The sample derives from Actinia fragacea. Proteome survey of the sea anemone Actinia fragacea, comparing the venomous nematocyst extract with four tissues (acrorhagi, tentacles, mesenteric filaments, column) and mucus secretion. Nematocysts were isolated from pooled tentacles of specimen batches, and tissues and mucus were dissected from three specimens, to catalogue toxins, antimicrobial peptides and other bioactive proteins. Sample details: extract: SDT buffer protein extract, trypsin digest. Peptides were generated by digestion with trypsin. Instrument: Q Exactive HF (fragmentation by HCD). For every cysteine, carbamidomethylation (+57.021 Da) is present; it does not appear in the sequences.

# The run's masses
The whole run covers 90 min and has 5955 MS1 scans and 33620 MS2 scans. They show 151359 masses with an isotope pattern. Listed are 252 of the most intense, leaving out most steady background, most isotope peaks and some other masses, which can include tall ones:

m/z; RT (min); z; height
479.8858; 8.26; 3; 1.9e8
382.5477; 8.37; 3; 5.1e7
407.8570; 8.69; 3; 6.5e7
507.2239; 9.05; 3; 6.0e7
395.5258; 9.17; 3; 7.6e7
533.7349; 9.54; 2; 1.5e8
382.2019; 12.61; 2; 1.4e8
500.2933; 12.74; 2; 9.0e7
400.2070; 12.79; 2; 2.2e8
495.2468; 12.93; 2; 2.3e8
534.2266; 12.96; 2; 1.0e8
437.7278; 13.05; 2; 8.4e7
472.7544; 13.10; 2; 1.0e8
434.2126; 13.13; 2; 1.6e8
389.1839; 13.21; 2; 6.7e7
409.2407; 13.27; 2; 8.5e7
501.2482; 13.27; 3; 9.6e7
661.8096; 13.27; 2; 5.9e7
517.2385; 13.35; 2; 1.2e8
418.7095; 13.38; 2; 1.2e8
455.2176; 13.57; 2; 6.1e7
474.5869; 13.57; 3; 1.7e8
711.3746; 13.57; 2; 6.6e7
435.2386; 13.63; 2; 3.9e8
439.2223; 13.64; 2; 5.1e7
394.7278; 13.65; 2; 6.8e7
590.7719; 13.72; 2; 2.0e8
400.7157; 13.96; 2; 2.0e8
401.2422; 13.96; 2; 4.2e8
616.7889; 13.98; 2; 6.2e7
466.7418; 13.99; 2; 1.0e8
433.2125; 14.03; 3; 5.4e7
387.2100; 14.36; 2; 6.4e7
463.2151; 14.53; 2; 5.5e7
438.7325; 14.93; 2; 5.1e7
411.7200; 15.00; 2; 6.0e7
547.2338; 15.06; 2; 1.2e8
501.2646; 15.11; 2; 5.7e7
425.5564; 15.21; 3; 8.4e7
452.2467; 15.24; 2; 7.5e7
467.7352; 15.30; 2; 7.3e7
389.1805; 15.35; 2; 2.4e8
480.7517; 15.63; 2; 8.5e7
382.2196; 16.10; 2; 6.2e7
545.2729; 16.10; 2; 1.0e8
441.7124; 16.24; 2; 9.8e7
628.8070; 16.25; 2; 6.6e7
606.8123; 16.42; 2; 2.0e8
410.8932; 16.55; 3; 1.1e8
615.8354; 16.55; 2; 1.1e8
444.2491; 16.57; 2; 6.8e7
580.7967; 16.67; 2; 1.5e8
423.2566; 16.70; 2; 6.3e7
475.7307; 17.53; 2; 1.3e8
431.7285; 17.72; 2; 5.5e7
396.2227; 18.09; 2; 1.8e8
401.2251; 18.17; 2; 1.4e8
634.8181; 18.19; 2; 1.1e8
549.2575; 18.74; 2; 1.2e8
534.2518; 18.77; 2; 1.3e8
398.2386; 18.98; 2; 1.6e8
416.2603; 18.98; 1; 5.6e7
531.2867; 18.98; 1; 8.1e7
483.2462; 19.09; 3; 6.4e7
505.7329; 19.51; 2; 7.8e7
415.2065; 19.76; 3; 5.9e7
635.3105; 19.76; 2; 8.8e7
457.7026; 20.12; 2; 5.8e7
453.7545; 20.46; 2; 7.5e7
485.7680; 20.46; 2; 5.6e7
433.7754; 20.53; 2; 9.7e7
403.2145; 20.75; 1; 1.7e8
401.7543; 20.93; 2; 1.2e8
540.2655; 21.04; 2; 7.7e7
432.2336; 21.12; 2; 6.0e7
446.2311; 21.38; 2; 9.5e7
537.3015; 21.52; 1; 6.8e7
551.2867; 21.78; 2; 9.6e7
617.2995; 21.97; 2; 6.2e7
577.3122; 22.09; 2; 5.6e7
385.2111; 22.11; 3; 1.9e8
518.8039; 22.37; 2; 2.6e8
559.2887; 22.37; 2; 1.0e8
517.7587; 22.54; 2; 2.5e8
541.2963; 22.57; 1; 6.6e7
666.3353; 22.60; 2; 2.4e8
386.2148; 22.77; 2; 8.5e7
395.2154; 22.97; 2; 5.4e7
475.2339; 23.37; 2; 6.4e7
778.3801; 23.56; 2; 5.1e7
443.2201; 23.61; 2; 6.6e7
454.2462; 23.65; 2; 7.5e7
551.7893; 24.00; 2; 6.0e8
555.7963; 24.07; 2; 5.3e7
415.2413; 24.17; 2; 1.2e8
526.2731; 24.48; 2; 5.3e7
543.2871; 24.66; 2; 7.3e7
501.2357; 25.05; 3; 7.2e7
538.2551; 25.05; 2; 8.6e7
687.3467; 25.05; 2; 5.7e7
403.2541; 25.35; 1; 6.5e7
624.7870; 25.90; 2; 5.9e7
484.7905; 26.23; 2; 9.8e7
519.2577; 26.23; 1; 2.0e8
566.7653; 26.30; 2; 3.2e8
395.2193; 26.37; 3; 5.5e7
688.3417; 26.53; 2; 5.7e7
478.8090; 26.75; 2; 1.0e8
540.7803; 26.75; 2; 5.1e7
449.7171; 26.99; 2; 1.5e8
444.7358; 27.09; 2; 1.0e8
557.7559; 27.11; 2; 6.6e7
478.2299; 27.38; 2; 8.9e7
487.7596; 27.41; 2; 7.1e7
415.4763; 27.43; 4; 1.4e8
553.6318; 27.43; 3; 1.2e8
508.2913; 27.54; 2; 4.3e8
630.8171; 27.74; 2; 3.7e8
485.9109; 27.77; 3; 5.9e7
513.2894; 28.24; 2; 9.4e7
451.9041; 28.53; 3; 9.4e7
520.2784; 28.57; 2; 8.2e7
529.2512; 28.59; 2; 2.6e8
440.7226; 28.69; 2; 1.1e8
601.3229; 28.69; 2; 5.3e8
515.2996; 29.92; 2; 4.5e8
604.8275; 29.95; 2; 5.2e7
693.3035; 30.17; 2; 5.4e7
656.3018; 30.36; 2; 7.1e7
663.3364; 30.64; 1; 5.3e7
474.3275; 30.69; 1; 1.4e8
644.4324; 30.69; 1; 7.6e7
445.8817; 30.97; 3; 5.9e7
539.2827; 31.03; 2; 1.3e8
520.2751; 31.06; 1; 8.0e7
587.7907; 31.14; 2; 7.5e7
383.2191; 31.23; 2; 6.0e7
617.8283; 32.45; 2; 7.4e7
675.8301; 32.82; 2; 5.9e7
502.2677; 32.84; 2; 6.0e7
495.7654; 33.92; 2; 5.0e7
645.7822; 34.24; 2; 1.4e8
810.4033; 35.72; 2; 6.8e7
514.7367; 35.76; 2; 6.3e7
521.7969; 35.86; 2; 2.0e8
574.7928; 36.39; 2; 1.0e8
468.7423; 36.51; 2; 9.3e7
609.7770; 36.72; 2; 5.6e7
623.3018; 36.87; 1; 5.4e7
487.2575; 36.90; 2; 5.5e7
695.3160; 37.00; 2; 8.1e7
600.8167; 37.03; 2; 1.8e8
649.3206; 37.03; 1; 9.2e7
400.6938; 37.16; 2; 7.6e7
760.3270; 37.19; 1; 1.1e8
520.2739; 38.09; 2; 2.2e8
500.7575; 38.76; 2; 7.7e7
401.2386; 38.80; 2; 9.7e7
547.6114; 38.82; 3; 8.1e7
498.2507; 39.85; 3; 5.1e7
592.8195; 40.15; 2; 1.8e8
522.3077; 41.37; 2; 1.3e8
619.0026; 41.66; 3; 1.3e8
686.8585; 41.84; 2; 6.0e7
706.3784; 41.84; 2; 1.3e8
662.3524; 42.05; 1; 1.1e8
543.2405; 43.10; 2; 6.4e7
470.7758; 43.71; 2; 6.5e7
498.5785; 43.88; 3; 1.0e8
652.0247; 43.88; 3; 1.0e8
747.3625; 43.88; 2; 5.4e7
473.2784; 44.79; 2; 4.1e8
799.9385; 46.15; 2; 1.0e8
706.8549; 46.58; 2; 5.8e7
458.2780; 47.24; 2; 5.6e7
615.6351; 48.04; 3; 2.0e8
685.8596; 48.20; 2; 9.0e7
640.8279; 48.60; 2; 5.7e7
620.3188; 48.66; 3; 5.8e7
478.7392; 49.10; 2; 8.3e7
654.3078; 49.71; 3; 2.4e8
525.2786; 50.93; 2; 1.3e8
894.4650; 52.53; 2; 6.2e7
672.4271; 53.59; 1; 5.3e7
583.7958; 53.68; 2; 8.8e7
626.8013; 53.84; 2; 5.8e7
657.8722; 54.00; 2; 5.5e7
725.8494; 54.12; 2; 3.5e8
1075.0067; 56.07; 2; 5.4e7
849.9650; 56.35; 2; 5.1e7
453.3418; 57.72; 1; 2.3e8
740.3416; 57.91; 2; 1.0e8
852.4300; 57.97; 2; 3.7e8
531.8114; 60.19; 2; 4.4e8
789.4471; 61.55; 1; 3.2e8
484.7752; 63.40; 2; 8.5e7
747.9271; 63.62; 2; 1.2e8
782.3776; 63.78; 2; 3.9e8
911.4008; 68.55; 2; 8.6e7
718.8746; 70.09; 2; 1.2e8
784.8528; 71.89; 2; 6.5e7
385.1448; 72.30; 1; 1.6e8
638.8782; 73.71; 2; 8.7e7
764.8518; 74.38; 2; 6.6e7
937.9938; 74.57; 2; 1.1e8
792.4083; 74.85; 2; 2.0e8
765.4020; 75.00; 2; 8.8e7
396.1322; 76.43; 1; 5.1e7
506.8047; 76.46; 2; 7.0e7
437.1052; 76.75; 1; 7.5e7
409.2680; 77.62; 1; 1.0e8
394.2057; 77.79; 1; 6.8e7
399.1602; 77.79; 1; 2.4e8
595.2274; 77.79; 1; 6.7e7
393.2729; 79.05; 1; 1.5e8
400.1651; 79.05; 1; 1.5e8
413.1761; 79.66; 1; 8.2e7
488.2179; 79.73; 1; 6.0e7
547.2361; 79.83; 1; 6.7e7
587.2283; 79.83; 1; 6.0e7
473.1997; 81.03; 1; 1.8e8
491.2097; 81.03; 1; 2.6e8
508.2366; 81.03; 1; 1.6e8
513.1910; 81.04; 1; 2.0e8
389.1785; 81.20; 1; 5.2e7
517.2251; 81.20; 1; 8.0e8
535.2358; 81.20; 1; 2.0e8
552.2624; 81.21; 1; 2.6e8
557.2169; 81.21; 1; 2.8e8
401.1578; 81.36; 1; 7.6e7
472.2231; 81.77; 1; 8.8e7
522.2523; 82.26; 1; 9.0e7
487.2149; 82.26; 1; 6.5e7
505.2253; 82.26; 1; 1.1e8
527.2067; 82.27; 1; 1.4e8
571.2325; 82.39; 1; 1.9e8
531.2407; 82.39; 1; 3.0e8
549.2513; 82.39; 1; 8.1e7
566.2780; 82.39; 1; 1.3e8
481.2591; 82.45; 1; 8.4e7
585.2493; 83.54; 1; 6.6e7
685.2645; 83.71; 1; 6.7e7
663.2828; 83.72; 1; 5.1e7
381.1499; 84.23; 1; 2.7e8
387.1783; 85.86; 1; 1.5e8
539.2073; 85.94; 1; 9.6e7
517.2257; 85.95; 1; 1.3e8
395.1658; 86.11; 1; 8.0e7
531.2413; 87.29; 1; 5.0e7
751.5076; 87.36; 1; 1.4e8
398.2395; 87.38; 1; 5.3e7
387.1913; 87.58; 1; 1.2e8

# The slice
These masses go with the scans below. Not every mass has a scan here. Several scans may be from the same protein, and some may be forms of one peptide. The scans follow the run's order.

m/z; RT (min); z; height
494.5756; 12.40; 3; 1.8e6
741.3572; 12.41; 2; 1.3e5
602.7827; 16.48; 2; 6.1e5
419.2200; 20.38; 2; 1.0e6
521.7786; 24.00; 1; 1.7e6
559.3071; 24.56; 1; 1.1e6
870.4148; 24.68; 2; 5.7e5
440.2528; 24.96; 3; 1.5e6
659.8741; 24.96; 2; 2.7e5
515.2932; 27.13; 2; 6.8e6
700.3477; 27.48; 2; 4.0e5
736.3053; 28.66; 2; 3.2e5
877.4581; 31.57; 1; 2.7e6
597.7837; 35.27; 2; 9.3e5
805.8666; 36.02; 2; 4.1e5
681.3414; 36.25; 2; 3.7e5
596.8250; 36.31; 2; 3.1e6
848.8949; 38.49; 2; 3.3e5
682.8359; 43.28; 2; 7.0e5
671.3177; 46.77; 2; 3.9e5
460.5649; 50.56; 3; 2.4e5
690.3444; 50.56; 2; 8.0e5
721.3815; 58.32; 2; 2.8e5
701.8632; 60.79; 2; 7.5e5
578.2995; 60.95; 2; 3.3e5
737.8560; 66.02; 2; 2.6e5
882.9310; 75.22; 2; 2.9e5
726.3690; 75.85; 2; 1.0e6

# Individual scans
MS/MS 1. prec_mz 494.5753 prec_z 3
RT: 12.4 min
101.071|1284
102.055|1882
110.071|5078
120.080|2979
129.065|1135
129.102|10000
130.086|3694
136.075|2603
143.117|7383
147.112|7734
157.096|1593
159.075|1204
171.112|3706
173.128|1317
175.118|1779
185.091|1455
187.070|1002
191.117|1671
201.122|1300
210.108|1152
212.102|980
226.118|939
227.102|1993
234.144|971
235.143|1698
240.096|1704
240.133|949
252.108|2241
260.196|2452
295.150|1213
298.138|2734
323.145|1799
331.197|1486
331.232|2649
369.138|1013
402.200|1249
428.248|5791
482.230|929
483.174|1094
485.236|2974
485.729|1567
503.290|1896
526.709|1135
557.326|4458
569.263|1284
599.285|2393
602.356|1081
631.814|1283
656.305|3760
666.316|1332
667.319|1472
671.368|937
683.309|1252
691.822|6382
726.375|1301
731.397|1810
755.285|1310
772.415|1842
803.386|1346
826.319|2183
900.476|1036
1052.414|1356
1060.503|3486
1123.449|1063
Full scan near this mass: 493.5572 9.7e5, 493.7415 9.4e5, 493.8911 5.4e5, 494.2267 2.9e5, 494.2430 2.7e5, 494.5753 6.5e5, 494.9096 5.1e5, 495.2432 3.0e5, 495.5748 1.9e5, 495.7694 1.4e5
Annotated peaks: {"y1 +K": 147.112, "y2 +L": 260.196, "y3 +A": 331.232, "y5 +PE": 557.326, "y6 +N": 671.368, "y7 +T": 772.415, "y8 +Q": 900.476, "y9 +C": 1060.503, "y10²⁺ +H": 599.285, "y12²⁺ +GG": 656.305, "y13²⁺ +A": 691.822, "b2 +VA": 171.112, "y1-H2O": 129.102, "y1-NH3": 130.086, "y13-NH3²⁺": 683.309, "a2": 143.117, "int. AG": 129.065, "int. NP": 212.102, "int. PE": 227.102, "int. GGH": 252.108, "int. PEA": 298.138, "int. AGGH": 323.145, "int. GHCQ": 483.174, "immonium Q": 101.071, "immonium E": 102.055, "immonium H": 110.071}
Putative peptide: VAGGHCQTNPEALK
Estimated probability: 0.99

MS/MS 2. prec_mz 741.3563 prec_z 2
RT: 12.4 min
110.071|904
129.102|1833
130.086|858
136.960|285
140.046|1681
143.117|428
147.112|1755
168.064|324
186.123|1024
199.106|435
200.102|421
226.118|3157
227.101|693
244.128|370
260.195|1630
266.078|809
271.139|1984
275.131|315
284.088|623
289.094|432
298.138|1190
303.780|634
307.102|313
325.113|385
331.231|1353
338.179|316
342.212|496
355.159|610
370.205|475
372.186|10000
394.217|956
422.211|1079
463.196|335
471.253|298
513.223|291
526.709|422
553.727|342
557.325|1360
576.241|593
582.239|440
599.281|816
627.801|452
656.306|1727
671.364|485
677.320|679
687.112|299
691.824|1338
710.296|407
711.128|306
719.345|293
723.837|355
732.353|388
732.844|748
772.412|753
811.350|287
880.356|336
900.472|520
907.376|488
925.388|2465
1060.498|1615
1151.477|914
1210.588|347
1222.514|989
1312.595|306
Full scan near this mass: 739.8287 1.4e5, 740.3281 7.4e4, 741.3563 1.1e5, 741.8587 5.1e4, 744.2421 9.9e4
The same neutral mass as scan 1, at another charge and at about the same time. Recurring here: that scan's y5, y6, y7, y8, y9, y10²⁺, y12²⁺ and y13²⁺.
Annotated peaks: {"y1 +K": 147.112, "y2 +L": 260.195, "y3 +A": 331.231, "y5 +PE": 557.325, "y6 +N": 671.364, "y7 +T": 772.412, "y8 +Q": 900.472, "y9 +C": 1060.498, "y10²⁺ +H": 599.281, "y11²⁺ +G": 627.801, "y12²⁺ +G": 656.306, "y13²⁺ +A": 691.824, "b5": 422.211, "b6 +C": 582.239, "b7 +Q": 710.296, "b8 +T": 811.350, "b9 +N": 925.388, "b9²⁺": 463.196, "b11 +PE": 1151.477, "b11²⁺": 576.241, "b12 +A": 1222.514, "y1-H2O": 129.102, "y1-NH3": 130.086, "b9-H2O": 907.376, "a2": 143.117, "a5": 394.217, "p-H2O²⁺": 732.353, "p-NH3²⁺": 732.844, "int. PE-CO": 199.106, "int. PE": 227.101, "int. CQ": 289.094, "int. PEA": 298.138, "immonium H": 110.071}
Putative peptide: VAGGHCQTNPEALK
Estimated probability: 0.99

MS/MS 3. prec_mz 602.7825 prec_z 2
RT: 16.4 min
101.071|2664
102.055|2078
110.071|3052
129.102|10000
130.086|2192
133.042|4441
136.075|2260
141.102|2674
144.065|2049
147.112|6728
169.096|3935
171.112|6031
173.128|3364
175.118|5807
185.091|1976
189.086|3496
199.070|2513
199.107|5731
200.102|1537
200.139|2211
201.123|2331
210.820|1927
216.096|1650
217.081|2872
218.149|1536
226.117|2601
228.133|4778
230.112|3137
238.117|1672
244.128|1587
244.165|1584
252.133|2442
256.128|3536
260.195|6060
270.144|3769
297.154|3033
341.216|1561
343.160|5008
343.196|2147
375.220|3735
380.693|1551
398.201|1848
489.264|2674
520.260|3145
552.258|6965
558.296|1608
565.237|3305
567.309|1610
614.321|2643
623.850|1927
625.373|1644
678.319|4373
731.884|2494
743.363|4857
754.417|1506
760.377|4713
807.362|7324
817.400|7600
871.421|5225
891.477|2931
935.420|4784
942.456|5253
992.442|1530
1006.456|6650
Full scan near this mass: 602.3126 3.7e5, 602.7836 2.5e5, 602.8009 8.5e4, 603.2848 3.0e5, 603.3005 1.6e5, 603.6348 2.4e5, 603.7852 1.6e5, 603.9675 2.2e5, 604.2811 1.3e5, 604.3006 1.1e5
Annotated peaks: {"y1 +R": 175.118, "y4 +NM[+15.9949]E": 565.237, "y5 +L": 678.319, "y6 +E": 807.362, "y7 +Q": 935.420, "y8 +A": 1006.456, "y9²⁺ +P": 552.258, "b2 +TP": 199.107, "b3 +A": 270.144, "b4 +Q": 398.201, "y5-CH4SO": 614.321, "y6-CH4SO": 743.363, "y7-CH4SO": 871.421, "y8-CH4SO": 942.456, "y9-CH4SO²⁺": 520.260, "b3-H2O": 252.133, "a2": 171.112, "int. PAQ": 297.154, "immonium Q": 101.071, "immonium E": 102.055}
Putative peptide: TPAQELNM[+15.9949]ER
Estimated probability: 0.99

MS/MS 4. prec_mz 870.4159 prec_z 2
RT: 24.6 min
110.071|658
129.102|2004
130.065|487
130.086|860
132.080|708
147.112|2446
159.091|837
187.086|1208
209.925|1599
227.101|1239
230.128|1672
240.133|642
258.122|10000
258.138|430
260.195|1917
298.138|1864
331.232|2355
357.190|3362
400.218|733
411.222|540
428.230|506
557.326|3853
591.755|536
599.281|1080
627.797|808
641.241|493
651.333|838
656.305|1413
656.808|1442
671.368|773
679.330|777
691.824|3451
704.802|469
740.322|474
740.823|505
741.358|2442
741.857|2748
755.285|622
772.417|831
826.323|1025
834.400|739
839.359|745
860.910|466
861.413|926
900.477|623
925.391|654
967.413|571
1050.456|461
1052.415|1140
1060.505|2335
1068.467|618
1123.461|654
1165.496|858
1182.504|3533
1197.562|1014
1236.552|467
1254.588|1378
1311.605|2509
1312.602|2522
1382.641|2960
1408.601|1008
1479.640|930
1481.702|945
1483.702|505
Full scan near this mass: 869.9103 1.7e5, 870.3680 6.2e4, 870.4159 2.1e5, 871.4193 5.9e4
Annotated peaks: {"y1 +K": 147.112, "y2 +L": 260.195, "y3 +A": 331.232, "y5 +PE": 557.326, "y6 +N": 671.368, "y7 +T": 772.417, "y8 +Q": 900.477, "y9 +C": 1060.505, "y10 +H": 1197.562, "y10²⁺": 599.281, "y11 +G": 1254.588, "y11²⁺": 627.797, "y12 +G": 1311.605, "y12²⁺": 656.305, "y13 +A": 1382.641, "y13²⁺": 691.824, "y14 +V": 1481.702, "y14²⁺": 741.358, "y15²⁺ +W": 834.400, "b2 +AW": 258.122, "b3 +V": 357.190, "b4 +A": 428.230, "b7 +GGH": 679.330, "b8 +C": 839.359, "b9 +Q": 967.413, "b10 +T": 1068.467, "b11 +N": 1182.504, "b11²⁺": 591.755, "b13 +PE": 1408.601, "b13²⁺": 704.802, "b14 +A": 1479.640, "b14²⁺": 740.322, "y1-H2O": 129.102, "y1-NH3": 130.086, "b10-H2O": 1050.456, "a2": 230.128, "a7": 651.333, "p-H2O²⁺": 860.910, "int. PE": 227.101, "int. PEA": 298.138, "int. PEAL": 411.222, "immonium H": 110.071, "immonium W": 159.091, "y12²⁺+i": 656.808, "b14²⁺+i": 740.823, "y14²⁺+i": 741.857, "p-H2O²⁺+i": 861.413, "y12+i": 1312.602}
Putative peptide: AWVAGGHCQTNPEALK with an M+1 precursor
Estimated probability: 0.99

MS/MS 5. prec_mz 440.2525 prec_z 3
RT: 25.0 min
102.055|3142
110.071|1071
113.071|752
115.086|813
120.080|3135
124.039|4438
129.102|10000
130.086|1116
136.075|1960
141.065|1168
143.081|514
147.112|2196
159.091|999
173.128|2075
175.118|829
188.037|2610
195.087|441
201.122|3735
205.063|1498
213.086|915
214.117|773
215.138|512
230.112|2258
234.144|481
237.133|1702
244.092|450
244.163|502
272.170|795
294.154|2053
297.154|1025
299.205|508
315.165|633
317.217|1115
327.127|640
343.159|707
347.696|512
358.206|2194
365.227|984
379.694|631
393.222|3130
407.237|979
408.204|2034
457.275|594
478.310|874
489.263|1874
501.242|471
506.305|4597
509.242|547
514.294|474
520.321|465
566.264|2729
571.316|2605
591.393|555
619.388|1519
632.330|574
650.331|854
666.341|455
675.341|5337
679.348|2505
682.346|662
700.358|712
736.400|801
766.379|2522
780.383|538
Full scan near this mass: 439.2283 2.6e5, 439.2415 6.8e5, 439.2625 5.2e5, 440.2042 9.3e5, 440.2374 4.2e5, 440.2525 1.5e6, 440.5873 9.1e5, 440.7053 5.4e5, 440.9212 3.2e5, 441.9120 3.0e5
Annotated peaks: {"y2 +PN": 230.112, "y3 +K": 358.206, "y4 +V": 457.275, "y5 +G": 514.294, "y6 +G": 571.316, "y7 +E": 700.358, "b2 +VH": 237.133, "b3 +G": 294.154, "b4 +V": 393.222, "b5 +I": 506.305, "b6 +L": 619.388, "y2-NH3": 213.086, "y7-H2O": 682.346, "a4": 365.227, "a5": 478.310, "a6": 591.393, "int. GGV": 214.117, "int. EGG": 244.092, "int. EGGV": 343.159, "int. HGVI": 407.237, "immonium E": 102.055, "immonium H": 110.071}
Putative peptide: VHGVILEGGVKPN
Estimated probability: 0.99

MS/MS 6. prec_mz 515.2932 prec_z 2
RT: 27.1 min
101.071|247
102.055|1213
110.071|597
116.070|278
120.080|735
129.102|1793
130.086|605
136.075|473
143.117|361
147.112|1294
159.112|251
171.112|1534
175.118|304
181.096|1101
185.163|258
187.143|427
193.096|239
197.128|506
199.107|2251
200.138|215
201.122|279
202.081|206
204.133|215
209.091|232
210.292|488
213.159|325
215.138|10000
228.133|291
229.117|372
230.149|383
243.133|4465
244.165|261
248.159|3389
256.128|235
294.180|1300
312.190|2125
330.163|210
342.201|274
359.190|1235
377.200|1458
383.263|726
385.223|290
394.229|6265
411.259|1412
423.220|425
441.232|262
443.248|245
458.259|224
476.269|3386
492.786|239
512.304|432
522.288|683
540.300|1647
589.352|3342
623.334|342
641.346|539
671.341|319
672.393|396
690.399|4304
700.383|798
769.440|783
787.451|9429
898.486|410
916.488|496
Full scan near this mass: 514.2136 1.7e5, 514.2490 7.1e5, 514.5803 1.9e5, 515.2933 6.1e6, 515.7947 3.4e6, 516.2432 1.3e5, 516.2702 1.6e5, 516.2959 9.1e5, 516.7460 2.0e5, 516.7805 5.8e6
Annotated peaks: {"y1 +K": 147.112, "y2 +T": 248.159, "y3 +E": 377.200, "y4 +V": 476.269, "y5 +I": 589.352, "y6 +T": 690.399, "y7 +P": 787.451, "y7²⁺": 394.229, "y8 +E": 916.488, "b2 +IE": 243.133, "b4 +PT": 441.232, "y1-H2O": 129.102, "y1-NH3": 130.086, "y2-H2O": 230.149, "y3-H2O": 359.190, "y4-H2O": 458.259, "y6-H2O": 672.393, "y7-H2O": 769.440, "y7-H2O²⁺": 385.223, "y8-H2O": 898.486, "b4-H2O": 423.220, "a2": 215.138, "a3": 312.190, "int. PT-CO": 171.112, "int. PT-H2O": 181.096, "int. IV-CO": 185.163, "int. PT": 199.107, "int. VE-CO": 201.122, "int. IV": 213.159, "int. VE": 229.117, "int. VET": 330.163, "int. IVE": 342.201, "int. PTIV": 411.259, "int. TIVE": 443.248, "int. PTIVE": 540.300, "int. PTIVET": 641.346, "immonium E": 102.055}
Putative peptide: IEPTIVETK
Estimated probability: 0.99

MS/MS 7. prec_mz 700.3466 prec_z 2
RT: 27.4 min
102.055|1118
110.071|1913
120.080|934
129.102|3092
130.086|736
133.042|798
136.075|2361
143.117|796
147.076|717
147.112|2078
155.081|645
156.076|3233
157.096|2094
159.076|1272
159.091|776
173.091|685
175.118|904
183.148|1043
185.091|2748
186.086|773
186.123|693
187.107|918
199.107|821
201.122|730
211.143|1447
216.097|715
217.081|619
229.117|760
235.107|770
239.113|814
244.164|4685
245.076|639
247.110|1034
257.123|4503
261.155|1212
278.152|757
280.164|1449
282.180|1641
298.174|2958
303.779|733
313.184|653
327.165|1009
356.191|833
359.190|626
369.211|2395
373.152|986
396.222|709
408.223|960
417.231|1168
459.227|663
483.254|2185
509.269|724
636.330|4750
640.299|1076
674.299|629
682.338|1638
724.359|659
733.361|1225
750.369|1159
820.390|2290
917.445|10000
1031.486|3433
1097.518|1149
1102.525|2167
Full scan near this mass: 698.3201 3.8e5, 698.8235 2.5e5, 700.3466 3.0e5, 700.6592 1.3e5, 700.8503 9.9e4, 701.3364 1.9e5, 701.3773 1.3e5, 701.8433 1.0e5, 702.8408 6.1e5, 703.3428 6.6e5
Annotated peaks: {"y1 +K": 147.112, "y2 +M": 278.152, "y8": 733.361, "y9 +S": 820.390, "y10 +P": 917.445, "y10²⁺": 459.227, "y11 +N": 1031.486, "y12 +A": 1102.525, "b2 +SP": 185.091, "b3 +L": 298.174, "b4 +A": 369.211, "b5 +N": 483.254, "b8 +PSG": 724.359, "y1-H2O": 129.102, "y1-NH3": 130.086, "b3-H2O": 280.164, "a2": 157.096, "int. GGA": 186.086, "int. PLA": 282.180, "int. PLAN": 396.222}
Putative peptide: SPLANPSGGAGNVMK
Estimated probability: 0.90

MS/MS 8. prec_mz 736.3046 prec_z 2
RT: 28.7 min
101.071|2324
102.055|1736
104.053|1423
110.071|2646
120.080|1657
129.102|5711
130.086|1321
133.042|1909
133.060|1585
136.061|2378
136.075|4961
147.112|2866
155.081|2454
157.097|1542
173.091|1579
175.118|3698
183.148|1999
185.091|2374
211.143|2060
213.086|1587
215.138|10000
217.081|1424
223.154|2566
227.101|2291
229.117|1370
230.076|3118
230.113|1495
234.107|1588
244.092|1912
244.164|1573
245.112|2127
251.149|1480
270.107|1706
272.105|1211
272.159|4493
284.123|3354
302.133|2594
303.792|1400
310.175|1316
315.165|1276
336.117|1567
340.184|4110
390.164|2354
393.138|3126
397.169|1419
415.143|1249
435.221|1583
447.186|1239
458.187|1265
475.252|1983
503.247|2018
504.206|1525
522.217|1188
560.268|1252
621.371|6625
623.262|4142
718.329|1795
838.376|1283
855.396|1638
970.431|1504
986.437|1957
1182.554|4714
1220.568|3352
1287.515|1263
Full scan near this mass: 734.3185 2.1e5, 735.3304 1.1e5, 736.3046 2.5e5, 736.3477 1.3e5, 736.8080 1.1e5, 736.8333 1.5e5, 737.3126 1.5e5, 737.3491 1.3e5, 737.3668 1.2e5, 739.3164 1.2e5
Annotated peaks: {"y1 +K": 147.112, "y2 +Y": 310.175, "y7": 855.396, "y8 +M": 986.437, "y11 +DDA": 1287.515, "b2 +SP": 185.091, "b4 +DD": 415.143, "y1-H2O": 129.102, "y1-NH3": 130.086, "y7-NH3": 838.376, "a2": 157.097, "immonium Q": 101.071, "immonium M": 104.053, "immonium Y": 136.075}
Putative peptide: SPDDAMQTNAMYK
Estimated probability: 0.75
Runners-up: something unlisted, 0.25

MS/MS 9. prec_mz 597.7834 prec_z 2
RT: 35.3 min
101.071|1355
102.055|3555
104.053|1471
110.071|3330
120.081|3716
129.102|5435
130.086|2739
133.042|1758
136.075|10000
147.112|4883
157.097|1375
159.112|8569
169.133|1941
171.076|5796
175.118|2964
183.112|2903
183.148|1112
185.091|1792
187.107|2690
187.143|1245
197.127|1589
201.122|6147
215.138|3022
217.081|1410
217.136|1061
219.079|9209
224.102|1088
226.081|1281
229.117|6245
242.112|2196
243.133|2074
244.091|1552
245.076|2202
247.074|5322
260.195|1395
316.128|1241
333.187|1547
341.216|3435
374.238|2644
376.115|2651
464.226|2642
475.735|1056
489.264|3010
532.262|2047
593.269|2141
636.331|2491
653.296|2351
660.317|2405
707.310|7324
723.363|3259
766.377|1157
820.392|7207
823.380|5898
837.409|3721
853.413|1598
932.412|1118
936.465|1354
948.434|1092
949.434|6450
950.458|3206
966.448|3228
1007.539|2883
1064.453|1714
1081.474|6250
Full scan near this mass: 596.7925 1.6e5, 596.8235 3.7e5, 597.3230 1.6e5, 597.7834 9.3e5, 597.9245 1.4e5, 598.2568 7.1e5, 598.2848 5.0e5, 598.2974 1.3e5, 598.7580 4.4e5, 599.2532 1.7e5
Annotated peaks: {"y1 +K": 147.112, "y2 +I": 260.195, "y3 +N": 374.238, "y4 +D": 489.264, "y5 +F": 636.331, "y6 +S": 723.363, "y7 +N": 837.409, "y8 +E": 966.448, "y9 +D": 1081.474, "b2 +ID": 229.117, "y1-H2O": 129.102, "y1-NH3": 130.086, "y8-H2O": 948.434, "y9-NH3": 1064.453, "a2": 201.122, "immonium E": 102.055, "immonium F": 120.081}
Putative peptide: IDENSFDNIK
Estimated probability: 0.99

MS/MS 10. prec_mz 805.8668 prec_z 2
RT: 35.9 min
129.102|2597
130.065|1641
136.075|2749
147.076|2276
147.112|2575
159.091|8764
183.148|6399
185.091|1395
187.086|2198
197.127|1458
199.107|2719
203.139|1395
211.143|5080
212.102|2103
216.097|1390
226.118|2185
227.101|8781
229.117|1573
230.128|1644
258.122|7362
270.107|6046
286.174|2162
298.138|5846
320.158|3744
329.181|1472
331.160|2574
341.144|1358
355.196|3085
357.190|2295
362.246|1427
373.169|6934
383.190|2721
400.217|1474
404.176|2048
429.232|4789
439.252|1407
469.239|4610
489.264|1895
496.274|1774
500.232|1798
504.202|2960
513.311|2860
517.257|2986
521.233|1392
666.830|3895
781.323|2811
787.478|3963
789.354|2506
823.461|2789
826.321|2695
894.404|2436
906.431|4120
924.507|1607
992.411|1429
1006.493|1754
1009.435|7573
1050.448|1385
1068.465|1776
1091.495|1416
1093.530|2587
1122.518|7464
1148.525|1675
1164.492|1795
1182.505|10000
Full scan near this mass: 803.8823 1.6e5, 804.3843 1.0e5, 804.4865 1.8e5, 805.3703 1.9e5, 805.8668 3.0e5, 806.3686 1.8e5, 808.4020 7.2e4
Annotated peaks: {"y2 +AL": 203.139, "y4 +PE": 429.232, "b2 +AW": 258.122, "b3 +V": 357.190, "b10": 1068.465, "b11 +N": 1182.505, "b7-H2O²⁺": 331.160, "b10-H2O": 1050.448, "b11-H2O": 1164.492, "a2": 230.128, "int. PEA": 298.138, "int. NPE": 341.144, "immonium W": 159.091}
Putative peptide: AWVAGGHCQTNPEAL
Estimated probability: 0.70
Runners-up: something unlisted, 0.30

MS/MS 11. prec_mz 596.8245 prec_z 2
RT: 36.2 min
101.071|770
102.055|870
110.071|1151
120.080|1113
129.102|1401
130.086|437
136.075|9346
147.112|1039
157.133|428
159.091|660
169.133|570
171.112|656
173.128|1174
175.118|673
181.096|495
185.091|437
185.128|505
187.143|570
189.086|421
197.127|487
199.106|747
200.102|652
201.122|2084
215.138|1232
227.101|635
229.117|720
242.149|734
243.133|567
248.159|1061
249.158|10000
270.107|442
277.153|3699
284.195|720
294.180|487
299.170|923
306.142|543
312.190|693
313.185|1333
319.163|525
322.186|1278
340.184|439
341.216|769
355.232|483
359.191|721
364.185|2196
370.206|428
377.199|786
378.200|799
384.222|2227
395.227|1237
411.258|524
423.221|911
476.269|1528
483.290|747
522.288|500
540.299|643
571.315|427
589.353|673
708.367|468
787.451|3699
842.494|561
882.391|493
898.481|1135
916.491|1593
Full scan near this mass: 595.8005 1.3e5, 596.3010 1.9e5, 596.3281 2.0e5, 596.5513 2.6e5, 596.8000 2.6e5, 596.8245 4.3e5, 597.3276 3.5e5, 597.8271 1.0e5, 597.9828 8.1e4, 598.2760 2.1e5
Relative to scan 6, this peptide measures about 163.06 Da heavier. Recurring here: scan 6's y1, y2, y3, y4, y5, y7 and y8.
Annotated peaks: {"y1 +K": 147.112, "y2 +T": 248.159, "y3 +E": 377.199, "y4 +V": 476.269, "y5 +I": 589.353, "y7 +PT": 787.451, "y8 +E": 916.491, "b2 +YI": 277.153, "y1-H2O": 129.102, "y1-NH3": 130.086, "y3-H2O": 359.191, "y8-H2O": 898.481, "a2": 249.158, "a3": 378.200, "int. PT-CO": 171.112, "int. PT-H2O": 181.096, "int. TI-CO": 187.143, "int. TI-H2O": 197.127, "int. PT": 199.106, "int. VE-CO": 201.122, "int. TI": 215.138, "int. EP": 227.101, "int. VE": 229.117, "int. IE": 243.133, "int. PTI-H2O": 294.180, "int. PTI": 312.190, "int. IEP": 340.184, "int. PTIV": 411.258, "int. PTIVE": 540.299, "immonium E": 102.055, "immonium Y": 136.075}
Putative peptide: YIEPTIVETK
Estimated probability: 0.99

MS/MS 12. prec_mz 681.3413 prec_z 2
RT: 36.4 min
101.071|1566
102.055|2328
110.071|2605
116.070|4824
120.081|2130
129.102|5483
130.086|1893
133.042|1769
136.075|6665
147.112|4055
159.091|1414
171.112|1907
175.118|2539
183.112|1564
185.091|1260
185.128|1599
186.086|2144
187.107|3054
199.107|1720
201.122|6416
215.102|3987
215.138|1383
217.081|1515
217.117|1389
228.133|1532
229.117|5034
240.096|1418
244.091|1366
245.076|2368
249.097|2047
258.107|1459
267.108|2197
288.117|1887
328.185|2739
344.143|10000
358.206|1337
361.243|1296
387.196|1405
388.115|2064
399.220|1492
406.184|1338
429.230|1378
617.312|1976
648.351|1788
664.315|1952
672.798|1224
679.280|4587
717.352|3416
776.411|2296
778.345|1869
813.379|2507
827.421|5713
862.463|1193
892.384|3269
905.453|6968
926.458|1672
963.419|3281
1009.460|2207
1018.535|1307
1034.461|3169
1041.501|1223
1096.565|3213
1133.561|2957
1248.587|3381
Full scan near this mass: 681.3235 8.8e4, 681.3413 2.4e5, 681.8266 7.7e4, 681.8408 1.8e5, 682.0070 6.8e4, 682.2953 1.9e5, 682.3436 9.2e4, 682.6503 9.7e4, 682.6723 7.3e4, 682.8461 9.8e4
Annotated peaks: {"y1 +K": 147.112, "y3 +TI": 361.243, "y6 +DAT": 648.351, "y7 +Q": 776.411, "y8 +E": 905.453, "y9 +I": 1018.535, "y10 +D": 1133.561, "y11 +D": 1248.587, "b2 +ID": 229.117, "b3 +D": 344.143, "y1-H2O": 129.102, "y1-NH3": 130.086, "a2": 201.122, "int. DAT": 288.117, "immonium Q": 101.071, "immonium E": 102.055}
Putative peptide: IDDIEQDATTIK
Estimated probability: 0.99

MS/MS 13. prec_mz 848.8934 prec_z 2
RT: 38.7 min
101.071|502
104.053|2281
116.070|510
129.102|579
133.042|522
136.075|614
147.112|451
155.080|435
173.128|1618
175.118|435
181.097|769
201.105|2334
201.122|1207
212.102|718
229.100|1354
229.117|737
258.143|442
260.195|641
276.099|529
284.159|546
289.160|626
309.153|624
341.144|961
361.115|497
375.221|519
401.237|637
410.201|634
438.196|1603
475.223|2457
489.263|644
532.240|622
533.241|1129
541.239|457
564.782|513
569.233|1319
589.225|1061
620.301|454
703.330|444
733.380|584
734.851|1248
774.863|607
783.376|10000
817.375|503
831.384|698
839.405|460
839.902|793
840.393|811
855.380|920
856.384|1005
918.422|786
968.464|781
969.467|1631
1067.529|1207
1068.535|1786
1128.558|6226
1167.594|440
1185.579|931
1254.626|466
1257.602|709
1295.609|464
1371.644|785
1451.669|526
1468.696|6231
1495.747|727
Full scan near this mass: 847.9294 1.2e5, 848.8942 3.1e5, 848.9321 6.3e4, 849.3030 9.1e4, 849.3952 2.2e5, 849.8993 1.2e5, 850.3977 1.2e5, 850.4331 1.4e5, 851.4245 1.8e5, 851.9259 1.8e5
Annotated peaks: {"y1 +R": 175.118, "y2 +N": 289.160, "y4 +GE": 475.223, "y6 +ID": 703.330, "y7 +N": 817.375, "y8 +T": 918.422, "y10 +PL": 1128.558, "y10²⁺": 564.782, "y11 +E": 1257.602, "y12 +N": 1371.644, "y13 +P": 1468.696, "y13²⁺": 734.851, "y14²⁺ +P": 783.376, "b2 +MP": 229.100, "b5 +PNE": 569.233, "y11-H2O²⁺": 620.301, "y13-NH3": 1451.669, "y14-NH3²⁺": 774.863, "a2": 201.105, "a5": 541.239, "int. ID-CO": 201.122, "int. PN": 212.102, "int. ID": 229.117, "int. PPN": 309.153, "int. PNE": 341.144, "int. PPNE": 438.196, "immonium M": 104.053}
Putative peptide: MPPNEPLTNIDGENR
Estimated probability: 0.90

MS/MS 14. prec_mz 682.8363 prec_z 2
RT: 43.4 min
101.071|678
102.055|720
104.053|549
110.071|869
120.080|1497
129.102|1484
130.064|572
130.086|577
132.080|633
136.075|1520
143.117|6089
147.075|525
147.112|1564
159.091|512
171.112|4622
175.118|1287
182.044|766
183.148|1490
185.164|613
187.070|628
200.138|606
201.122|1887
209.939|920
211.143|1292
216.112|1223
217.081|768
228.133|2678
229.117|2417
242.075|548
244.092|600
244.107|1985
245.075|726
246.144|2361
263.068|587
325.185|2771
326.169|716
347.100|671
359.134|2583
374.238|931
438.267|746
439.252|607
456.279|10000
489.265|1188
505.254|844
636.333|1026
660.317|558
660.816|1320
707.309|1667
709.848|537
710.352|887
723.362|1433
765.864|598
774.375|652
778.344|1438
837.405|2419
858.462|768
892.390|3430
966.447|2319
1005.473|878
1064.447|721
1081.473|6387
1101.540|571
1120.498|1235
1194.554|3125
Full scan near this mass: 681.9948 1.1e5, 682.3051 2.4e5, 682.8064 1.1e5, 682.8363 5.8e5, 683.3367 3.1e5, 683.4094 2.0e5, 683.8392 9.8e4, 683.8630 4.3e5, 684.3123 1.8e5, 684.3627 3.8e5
Against scan 9, the neutral mass is about 170.11 Da heavier. The peaks in common include that scan's y1, y3, y4, y5, y6, y7, y8 and y9.
Annotated peaks: {"y1 +K": 147.112, "y3 +NI": 374.238, "y4 +D": 489.265, "y5 +F": 636.333, "y6 +S": 723.362, "y7 +N": 837.405, "y8 +E": 966.447, "y9 +D": 1081.473, "y10 +I": 1194.554, "b2 +AV": 171.112, "y1-H2O": 129.102, "y1-NH3": 130.086, "y9-NH3": 1064.447, "a2": 143.117, "immonium E": 102.055, "immonium F": 120.080}
Putative peptide: AVIDENSFDNIK
Estimated probability: 0.99

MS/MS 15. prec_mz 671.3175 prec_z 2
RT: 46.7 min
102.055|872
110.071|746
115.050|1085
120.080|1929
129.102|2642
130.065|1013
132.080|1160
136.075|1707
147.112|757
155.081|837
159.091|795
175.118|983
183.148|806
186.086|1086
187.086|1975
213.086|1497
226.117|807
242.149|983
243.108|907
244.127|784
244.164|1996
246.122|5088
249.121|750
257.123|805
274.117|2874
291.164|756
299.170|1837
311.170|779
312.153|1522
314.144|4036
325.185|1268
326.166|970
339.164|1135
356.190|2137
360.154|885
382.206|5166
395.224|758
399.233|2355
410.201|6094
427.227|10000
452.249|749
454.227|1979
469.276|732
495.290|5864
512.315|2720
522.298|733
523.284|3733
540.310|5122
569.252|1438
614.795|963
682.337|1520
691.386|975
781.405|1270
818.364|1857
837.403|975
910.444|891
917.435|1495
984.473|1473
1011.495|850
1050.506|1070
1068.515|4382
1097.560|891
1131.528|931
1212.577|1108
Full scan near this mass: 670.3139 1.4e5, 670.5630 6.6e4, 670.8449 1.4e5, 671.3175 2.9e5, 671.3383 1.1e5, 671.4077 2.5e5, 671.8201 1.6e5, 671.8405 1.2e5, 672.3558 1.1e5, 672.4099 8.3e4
Annotated peaks: {"y1 +K": 147.112, "y3 +GS": 291.164, "y4 +Y": 454.227, "y5 +D": 569.252, "y6 +I": 682.337, "y7 +V": 781.405, "y8 +E": 910.444, "y9 +T": 1011.495, "y10 +G": 1068.515, "b2 +SW": 274.117, "y1-H2O": 129.102, "y10-H2O": 1050.506, "a2": 246.122, "immonium E": 102.055, "immonium Y": 136.075, "immonium W": 159.091}
Putative peptide: SWGTEVIDYGSK
Estimated probability: 0.99

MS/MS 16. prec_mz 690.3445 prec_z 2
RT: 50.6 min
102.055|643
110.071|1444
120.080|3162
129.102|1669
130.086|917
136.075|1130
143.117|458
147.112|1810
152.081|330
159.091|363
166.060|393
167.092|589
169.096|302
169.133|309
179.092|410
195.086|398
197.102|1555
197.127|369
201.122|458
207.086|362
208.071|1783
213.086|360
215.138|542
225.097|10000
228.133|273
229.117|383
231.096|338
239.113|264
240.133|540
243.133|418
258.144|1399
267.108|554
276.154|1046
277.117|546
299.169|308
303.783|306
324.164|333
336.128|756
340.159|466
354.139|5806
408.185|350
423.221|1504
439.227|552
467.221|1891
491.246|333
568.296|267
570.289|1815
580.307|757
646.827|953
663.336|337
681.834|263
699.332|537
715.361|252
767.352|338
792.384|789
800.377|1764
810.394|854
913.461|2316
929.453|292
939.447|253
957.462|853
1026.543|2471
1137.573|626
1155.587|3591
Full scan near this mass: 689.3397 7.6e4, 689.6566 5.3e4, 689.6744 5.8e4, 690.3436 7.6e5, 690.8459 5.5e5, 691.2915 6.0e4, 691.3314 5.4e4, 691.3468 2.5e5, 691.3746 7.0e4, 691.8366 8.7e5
Annotated peaks: {"y1 +K": 147.112, "y2 +E": 276.154, "y3 +F": 423.221, "y4 +F": 570.289, "y5 +E": 699.332, "y6 +T": 800.377, "y7 +L": 913.461, "y8 +I": 1026.543, "y9 +E": 1155.587, "y10²⁺ +H": 646.827, "b2 +SH": 225.097, "b3 +E": 354.139, "b4 +I": 467.221, "b5 +L": 580.307, "b7 +TE": 810.394, "b8 +F": 957.462, "y1-H2O": 129.102, "y1-NH3": 130.086, "y2-H2O": 258.144, "y9-H2O": 1137.573, "b2-H2O": 207.086, "b3-H2O": 336.128, "b6-H2O": 663.336, "b7-H2O": 792.384, "b8-H2O": 939.447, "a2": 197.102, "a4": 439.227, "p-NH3²⁺": 681.834, "int. LT-H2O": 197.127, "int. TE-H2O": 213.086, "int. LT": 215.138, "int. TE": 231.096, "int. HE-CO": 239.113, "int. EI": 243.133, "int. HE": 267.108, "int. EF": 277.117, "int. LTEF": 491.246, "immonium E": 102.055, "immonium H": 110.071, "immonium F": 120.080}
Putative peptide: SHEILTEFFEK
Estimated probability: 0.99

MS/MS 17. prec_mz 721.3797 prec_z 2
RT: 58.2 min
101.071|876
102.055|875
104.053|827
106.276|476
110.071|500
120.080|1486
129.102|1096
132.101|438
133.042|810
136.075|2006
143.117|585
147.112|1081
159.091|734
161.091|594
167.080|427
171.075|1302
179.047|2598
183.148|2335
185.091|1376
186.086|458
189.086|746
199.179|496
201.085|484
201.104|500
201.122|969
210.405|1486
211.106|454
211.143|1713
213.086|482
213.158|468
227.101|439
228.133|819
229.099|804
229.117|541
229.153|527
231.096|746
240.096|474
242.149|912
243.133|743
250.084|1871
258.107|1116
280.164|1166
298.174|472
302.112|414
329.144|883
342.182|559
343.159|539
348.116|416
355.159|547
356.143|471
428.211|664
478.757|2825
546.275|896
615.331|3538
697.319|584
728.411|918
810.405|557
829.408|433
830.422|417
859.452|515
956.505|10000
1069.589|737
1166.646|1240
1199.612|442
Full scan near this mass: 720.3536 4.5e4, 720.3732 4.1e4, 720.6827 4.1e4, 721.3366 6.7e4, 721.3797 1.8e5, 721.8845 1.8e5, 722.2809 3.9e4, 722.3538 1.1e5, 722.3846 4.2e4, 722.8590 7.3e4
Annotated peaks: {"y1 +K": 147.112, "y5": 615.331, "y6 +L": 728.411, "y7 +M": 859.452, "y8 +P": 956.505, "y8²⁺": 478.757, "y9 +L": 1069.589, "y10 +P": 1166.646, "b2 +TS": 189.086, "y1-H2O": 129.102, "b2-H2O": 171.075, "b3-H2O": 258.107, "b4-H2O": 355.159, "a2": 161.091, "int. SPL-H2O": 280.164, "int. SPL": 298.174, "int. LPM": 342.182, "int. PEE": 356.143, "int. PMLPEE": 697.319, "immonium E": 102.055, "immonium M": 104.053}
Putative peptide: TSSPLPMLPEELK
Estimated probability: 0.99

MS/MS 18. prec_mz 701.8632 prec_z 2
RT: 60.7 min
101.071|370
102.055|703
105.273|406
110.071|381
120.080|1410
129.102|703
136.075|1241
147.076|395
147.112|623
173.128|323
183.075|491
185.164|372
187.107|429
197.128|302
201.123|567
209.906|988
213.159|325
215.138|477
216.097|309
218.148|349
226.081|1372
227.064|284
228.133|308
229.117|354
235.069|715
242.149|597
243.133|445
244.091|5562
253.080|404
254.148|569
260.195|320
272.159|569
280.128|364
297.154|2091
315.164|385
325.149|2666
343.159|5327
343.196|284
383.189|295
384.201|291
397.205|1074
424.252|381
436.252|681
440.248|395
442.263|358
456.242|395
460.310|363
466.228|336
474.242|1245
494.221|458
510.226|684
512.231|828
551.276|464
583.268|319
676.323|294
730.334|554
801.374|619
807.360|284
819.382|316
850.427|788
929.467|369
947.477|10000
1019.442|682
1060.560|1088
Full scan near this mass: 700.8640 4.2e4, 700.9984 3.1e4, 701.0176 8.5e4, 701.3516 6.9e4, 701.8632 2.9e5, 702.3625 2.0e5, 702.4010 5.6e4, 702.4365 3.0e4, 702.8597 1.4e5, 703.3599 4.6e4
Annotated peaks: {"y1 +K": 147.112, "y2 +A": 218.148, "y4 +AF": 436.252, "y5 +D": 551.276, "y7²⁺ +LE": 397.205, "y8 +G": 850.427, "y9 +P": 947.477, "y9²⁺": 474.242, "y10 +L": 1060.560, "b2 +EN": 244.091, "b3 +V": 343.159, "b4 +L": 456.242, "y1-H2O": 129.102, "y2-NH3": 201.123, "y9-H2O": 929.467, "b2-H2O": 226.081, "b2-NH3": 227.064, "b3-H2O": 325.149, "a1": 102.055, "a2": 216.097, "a3": 315.164, "int. VL-CO": 185.164, "int. VL": 213.159, "int. LE-CO": 215.138, "int. LE": 243.133, "int. NVLP": 424.252, "int. PGLED": 512.231, "int. PGLEDA": 583.268, "immonium F": 120.080}
Putative peptide: ENVLPGLEDAFAK
Estimated probability: 0.99

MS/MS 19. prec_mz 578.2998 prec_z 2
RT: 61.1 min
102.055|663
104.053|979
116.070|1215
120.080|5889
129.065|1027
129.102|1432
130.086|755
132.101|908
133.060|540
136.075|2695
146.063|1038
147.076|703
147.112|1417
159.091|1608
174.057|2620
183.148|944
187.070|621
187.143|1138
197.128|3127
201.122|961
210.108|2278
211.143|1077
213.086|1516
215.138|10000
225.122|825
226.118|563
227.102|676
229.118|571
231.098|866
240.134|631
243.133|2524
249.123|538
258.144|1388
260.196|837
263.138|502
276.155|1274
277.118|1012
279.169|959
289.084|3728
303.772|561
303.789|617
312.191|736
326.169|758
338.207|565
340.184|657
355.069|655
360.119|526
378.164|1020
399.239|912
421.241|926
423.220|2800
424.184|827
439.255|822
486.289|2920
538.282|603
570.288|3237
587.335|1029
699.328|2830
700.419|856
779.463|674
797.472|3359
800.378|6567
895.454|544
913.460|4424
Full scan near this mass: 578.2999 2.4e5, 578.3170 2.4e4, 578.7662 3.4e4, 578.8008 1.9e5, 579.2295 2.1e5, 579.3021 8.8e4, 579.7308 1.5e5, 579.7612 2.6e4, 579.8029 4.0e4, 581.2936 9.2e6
Compared with scan 16, this peptide measures about 224.09 Da lighter. Shared peaks include that scan's y1, y2, y3, y4, y5, y6 and y7. Moved by the same mass: scan 16's b4 to 243.133 (b2 here).
Annotated peaks: {"y1 +K": 147.112, "y2 +E": 276.155, "y3 +F": 423.220, "y4 +F": 570.288, "y5 +E": 699.328, "y6 +T": 800.378, "y7 +L": 913.460, "b2 +EI": 243.133, "y1-H2O": 129.102, "y1-NH3": 130.086, "y2-H2O": 258.144, "y7-H2O": 895.454, "b2-H2O": 225.122, "b3-H2O": 338.207, "b4-H2O": 439.255, "a1": 102.055, "a2": 215.138, "int. TE-H2O": 213.086, "int. TE": 231.098, "int. EF-CO": 249.123, "int. EF": 277.118, "int. TEF": 378.164, "int. EFF": 424.184, "immonium F": 120.080}
Putative peptide: EILTEFFEK
Estimated probability: 0.99

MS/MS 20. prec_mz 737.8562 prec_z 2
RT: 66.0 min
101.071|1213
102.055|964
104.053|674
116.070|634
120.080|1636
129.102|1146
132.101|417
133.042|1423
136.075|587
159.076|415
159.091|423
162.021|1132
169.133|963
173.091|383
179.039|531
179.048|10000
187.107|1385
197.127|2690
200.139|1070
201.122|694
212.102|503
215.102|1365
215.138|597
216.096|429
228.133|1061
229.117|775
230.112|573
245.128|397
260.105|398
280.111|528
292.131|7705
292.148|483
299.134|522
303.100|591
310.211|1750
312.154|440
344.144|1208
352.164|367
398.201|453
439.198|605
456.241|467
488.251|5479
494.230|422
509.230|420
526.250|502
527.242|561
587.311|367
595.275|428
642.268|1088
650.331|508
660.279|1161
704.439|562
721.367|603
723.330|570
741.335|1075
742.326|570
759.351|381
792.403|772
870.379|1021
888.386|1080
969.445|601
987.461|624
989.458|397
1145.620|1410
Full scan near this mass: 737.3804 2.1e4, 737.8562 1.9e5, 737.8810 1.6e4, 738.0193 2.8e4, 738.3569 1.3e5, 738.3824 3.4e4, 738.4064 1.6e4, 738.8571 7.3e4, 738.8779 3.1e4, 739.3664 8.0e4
Annotated peaks: {"y1 +C": 179.048, "y2 +I": 292.131, "y4 +PV": 488.251, "b2 +DV": 215.102, "b3 +E": 344.144, "b6 +SQT": 660.279, "b7 +V": 759.351, "b8 +E": 888.386, "b9 +V": 987.461, "b6-H2O": 642.268, "b7-H2O": 741.335, "b7-NH3": 742.326, "b8-H2O": 870.379, "b9-H2O": 969.445, "a2": 187.107, "int. VP-CO": 169.133, "int. VP": 197.127, "int. TV": 201.122, "int. QT-H2O": 212.102, "int. SQ": 216.096, "int. VE": 229.117, "int. QT": 230.112, "int. PVI": 310.211, "immonium Q": 101.071, "immonium E": 102.055, "immonium C(cam)": 133.042}
Putative peptide: DVESQTVEVPVIC
Estimated probability: 0.99

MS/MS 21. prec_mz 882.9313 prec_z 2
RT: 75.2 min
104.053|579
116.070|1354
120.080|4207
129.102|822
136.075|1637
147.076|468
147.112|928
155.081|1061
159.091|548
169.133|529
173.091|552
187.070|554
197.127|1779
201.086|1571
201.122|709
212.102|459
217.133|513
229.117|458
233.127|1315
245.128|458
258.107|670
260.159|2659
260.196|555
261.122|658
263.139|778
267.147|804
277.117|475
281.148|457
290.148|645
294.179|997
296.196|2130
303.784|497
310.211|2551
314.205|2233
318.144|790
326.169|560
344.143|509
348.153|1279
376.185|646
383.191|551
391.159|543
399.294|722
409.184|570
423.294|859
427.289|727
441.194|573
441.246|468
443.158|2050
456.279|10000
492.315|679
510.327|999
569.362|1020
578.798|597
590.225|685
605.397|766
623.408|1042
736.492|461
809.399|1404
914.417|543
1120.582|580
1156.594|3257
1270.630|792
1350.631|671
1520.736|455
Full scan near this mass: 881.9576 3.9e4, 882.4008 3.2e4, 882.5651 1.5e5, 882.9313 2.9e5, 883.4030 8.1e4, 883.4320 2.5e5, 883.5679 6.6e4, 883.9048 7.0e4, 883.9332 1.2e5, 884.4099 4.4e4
Annotated peaks: {"y1 +K": 147.112, "y2 +I": 260.196, "y10": 1120.582, "y12 +DD": 1350.631, "y14 +GL": 1520.736, "y15²⁺ +P": 809.399, "b2 +FP": 245.128, "y1-H2O": 129.102, "a2": 217.133, "immonium F": 120.080}
Putative peptide: FPGLDDFEEGLGEVIK
Estimated probability: 0.80
Runners-up: something unlisted, 0.20

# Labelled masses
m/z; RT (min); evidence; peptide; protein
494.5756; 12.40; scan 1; VAGGHCQTNPEALK; Metalloendopeptidase (A0A6P8IH27)
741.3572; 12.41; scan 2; VAGGHCQTNPEALK; Metalloendopeptidase (A0A6P8IH27)
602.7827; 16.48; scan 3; TPAQELNM[+15.9949]ER; Metalloendopeptidase (A0A6P8IH27)
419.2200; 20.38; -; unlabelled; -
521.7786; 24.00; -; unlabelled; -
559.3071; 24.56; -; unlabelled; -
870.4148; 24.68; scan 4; AWVAGGHCQTNPEALK with an M+1 precursor; Metalloendopeptidase (A0A6P8IH27)
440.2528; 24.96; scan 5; VHGVILEGGVKPN; Peptidase M20 domain-containing protein 2 (A0A6P8IWG2)
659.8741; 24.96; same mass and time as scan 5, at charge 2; VHGVILEGGVKPN; Peptidase M20 domain-containing protein 2 (A0A6P8IWG2)
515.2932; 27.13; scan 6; IEPTIVETK; Multifunctional fusion protein (A0A6P8HW32)
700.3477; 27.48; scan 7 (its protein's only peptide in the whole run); SPLANPSGGAGNVMK; Tudor domain-containing protein 15-like isoform X1 (A0A6P8IC51) (rests on one peptide)
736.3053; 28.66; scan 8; SPDDAMQTNAMYK (uncertain); Metalloendopeptidase (A0A6P8IH27), if the peptide is right
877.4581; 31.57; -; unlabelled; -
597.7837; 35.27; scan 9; IDENSFDNIK; Multifunctional fusion protein (A0A6P8HW32)
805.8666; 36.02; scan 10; AWVAGGHCQTNPEAL (uncertain); Metalloendopeptidase (A0A6P8IH27), if the peptide is right
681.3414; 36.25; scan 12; IDDIEQDATTIK; Dynein heavy chain 6, axonemal-like (A0A6P8I5N4)
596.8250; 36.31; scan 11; YIEPTIVETK; Multifunctional fusion protein (A0A6P8HW32)
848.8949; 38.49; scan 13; MPPNEPLTNIDGENR; Multifunctional fusion protein (A0A6P8HW32)
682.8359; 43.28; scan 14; AVIDENSFDNIK; Multifunctional fusion protein (A0A6P8HW32)
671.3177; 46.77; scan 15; SWGTEVIDYGSK; Metalloendopeptidase (A0A6P8IH27)
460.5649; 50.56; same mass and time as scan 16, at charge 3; SHEILTEFFEK; Peptidase M20 domain-containing protein 2 (A0A6P8IWG2)
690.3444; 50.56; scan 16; SHEILTEFFEK; Peptidase M20 domain-containing protein 2 (A0A6P8IWG2)
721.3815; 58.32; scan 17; TSSPLPMLPEELK; Dynein heavy chain 6, axonemal-like (A0A6P8I5N4)
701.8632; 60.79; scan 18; ENVLPGLEDAFAK; Metalloendopeptidase (A0A6P8IH27)
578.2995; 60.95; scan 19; EILTEFFEK; Peptidase M20 domain-containing protein 2 (A0A6P8IWG2)
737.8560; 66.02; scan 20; DVESQTVEVPVIC; Multifunctional fusion protein (A0A6P8HW32)
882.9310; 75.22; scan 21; FPGLDDFEEGLGEVIK (uncertain); Dynein heavy chain 6, axonemal-like (A0A6P8I5N4), if the peptide is right
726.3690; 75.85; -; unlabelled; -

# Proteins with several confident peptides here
- Scans 1, 2, 3, 4, 15 and 18: 5 peptides of Metalloendopeptidase (LOC116301183, A0A6P8IH27, Actinia tenebrosa). These scans cover residues 50-59, 190-202, 204-215 and 343-358 of its 637 residues. Scans 8 and 10 may belong here too.
- Scans 5, 16 and 19: 3 peptides of Peptidase M20 domain-containing protein 2 (LOC116304721, A0A6P8IWG2, Actinia tenebrosa). These scans cover residues 42-52 and 220-232 of its 395 residues.
- Scans 6, 9, 11, 13, 14 and 20: 6 peptides of Multifunctional fusion protein (LOC116293545, A0A6P8HW32, Actinia tenebrosa). These scans cover residues 23-37, 46-58, 381-392 and 419-428 of its 554 residues.
- Scans 12 and 17: 2 peptides of Dynein heavy chain 6, axonemal-like (LOC116298823, A0A6P8I5N4, Actinia tenebrosa). These scans cover residues 126-138 and 760-771 of its 3889 residues. Scan 21 may belong here too.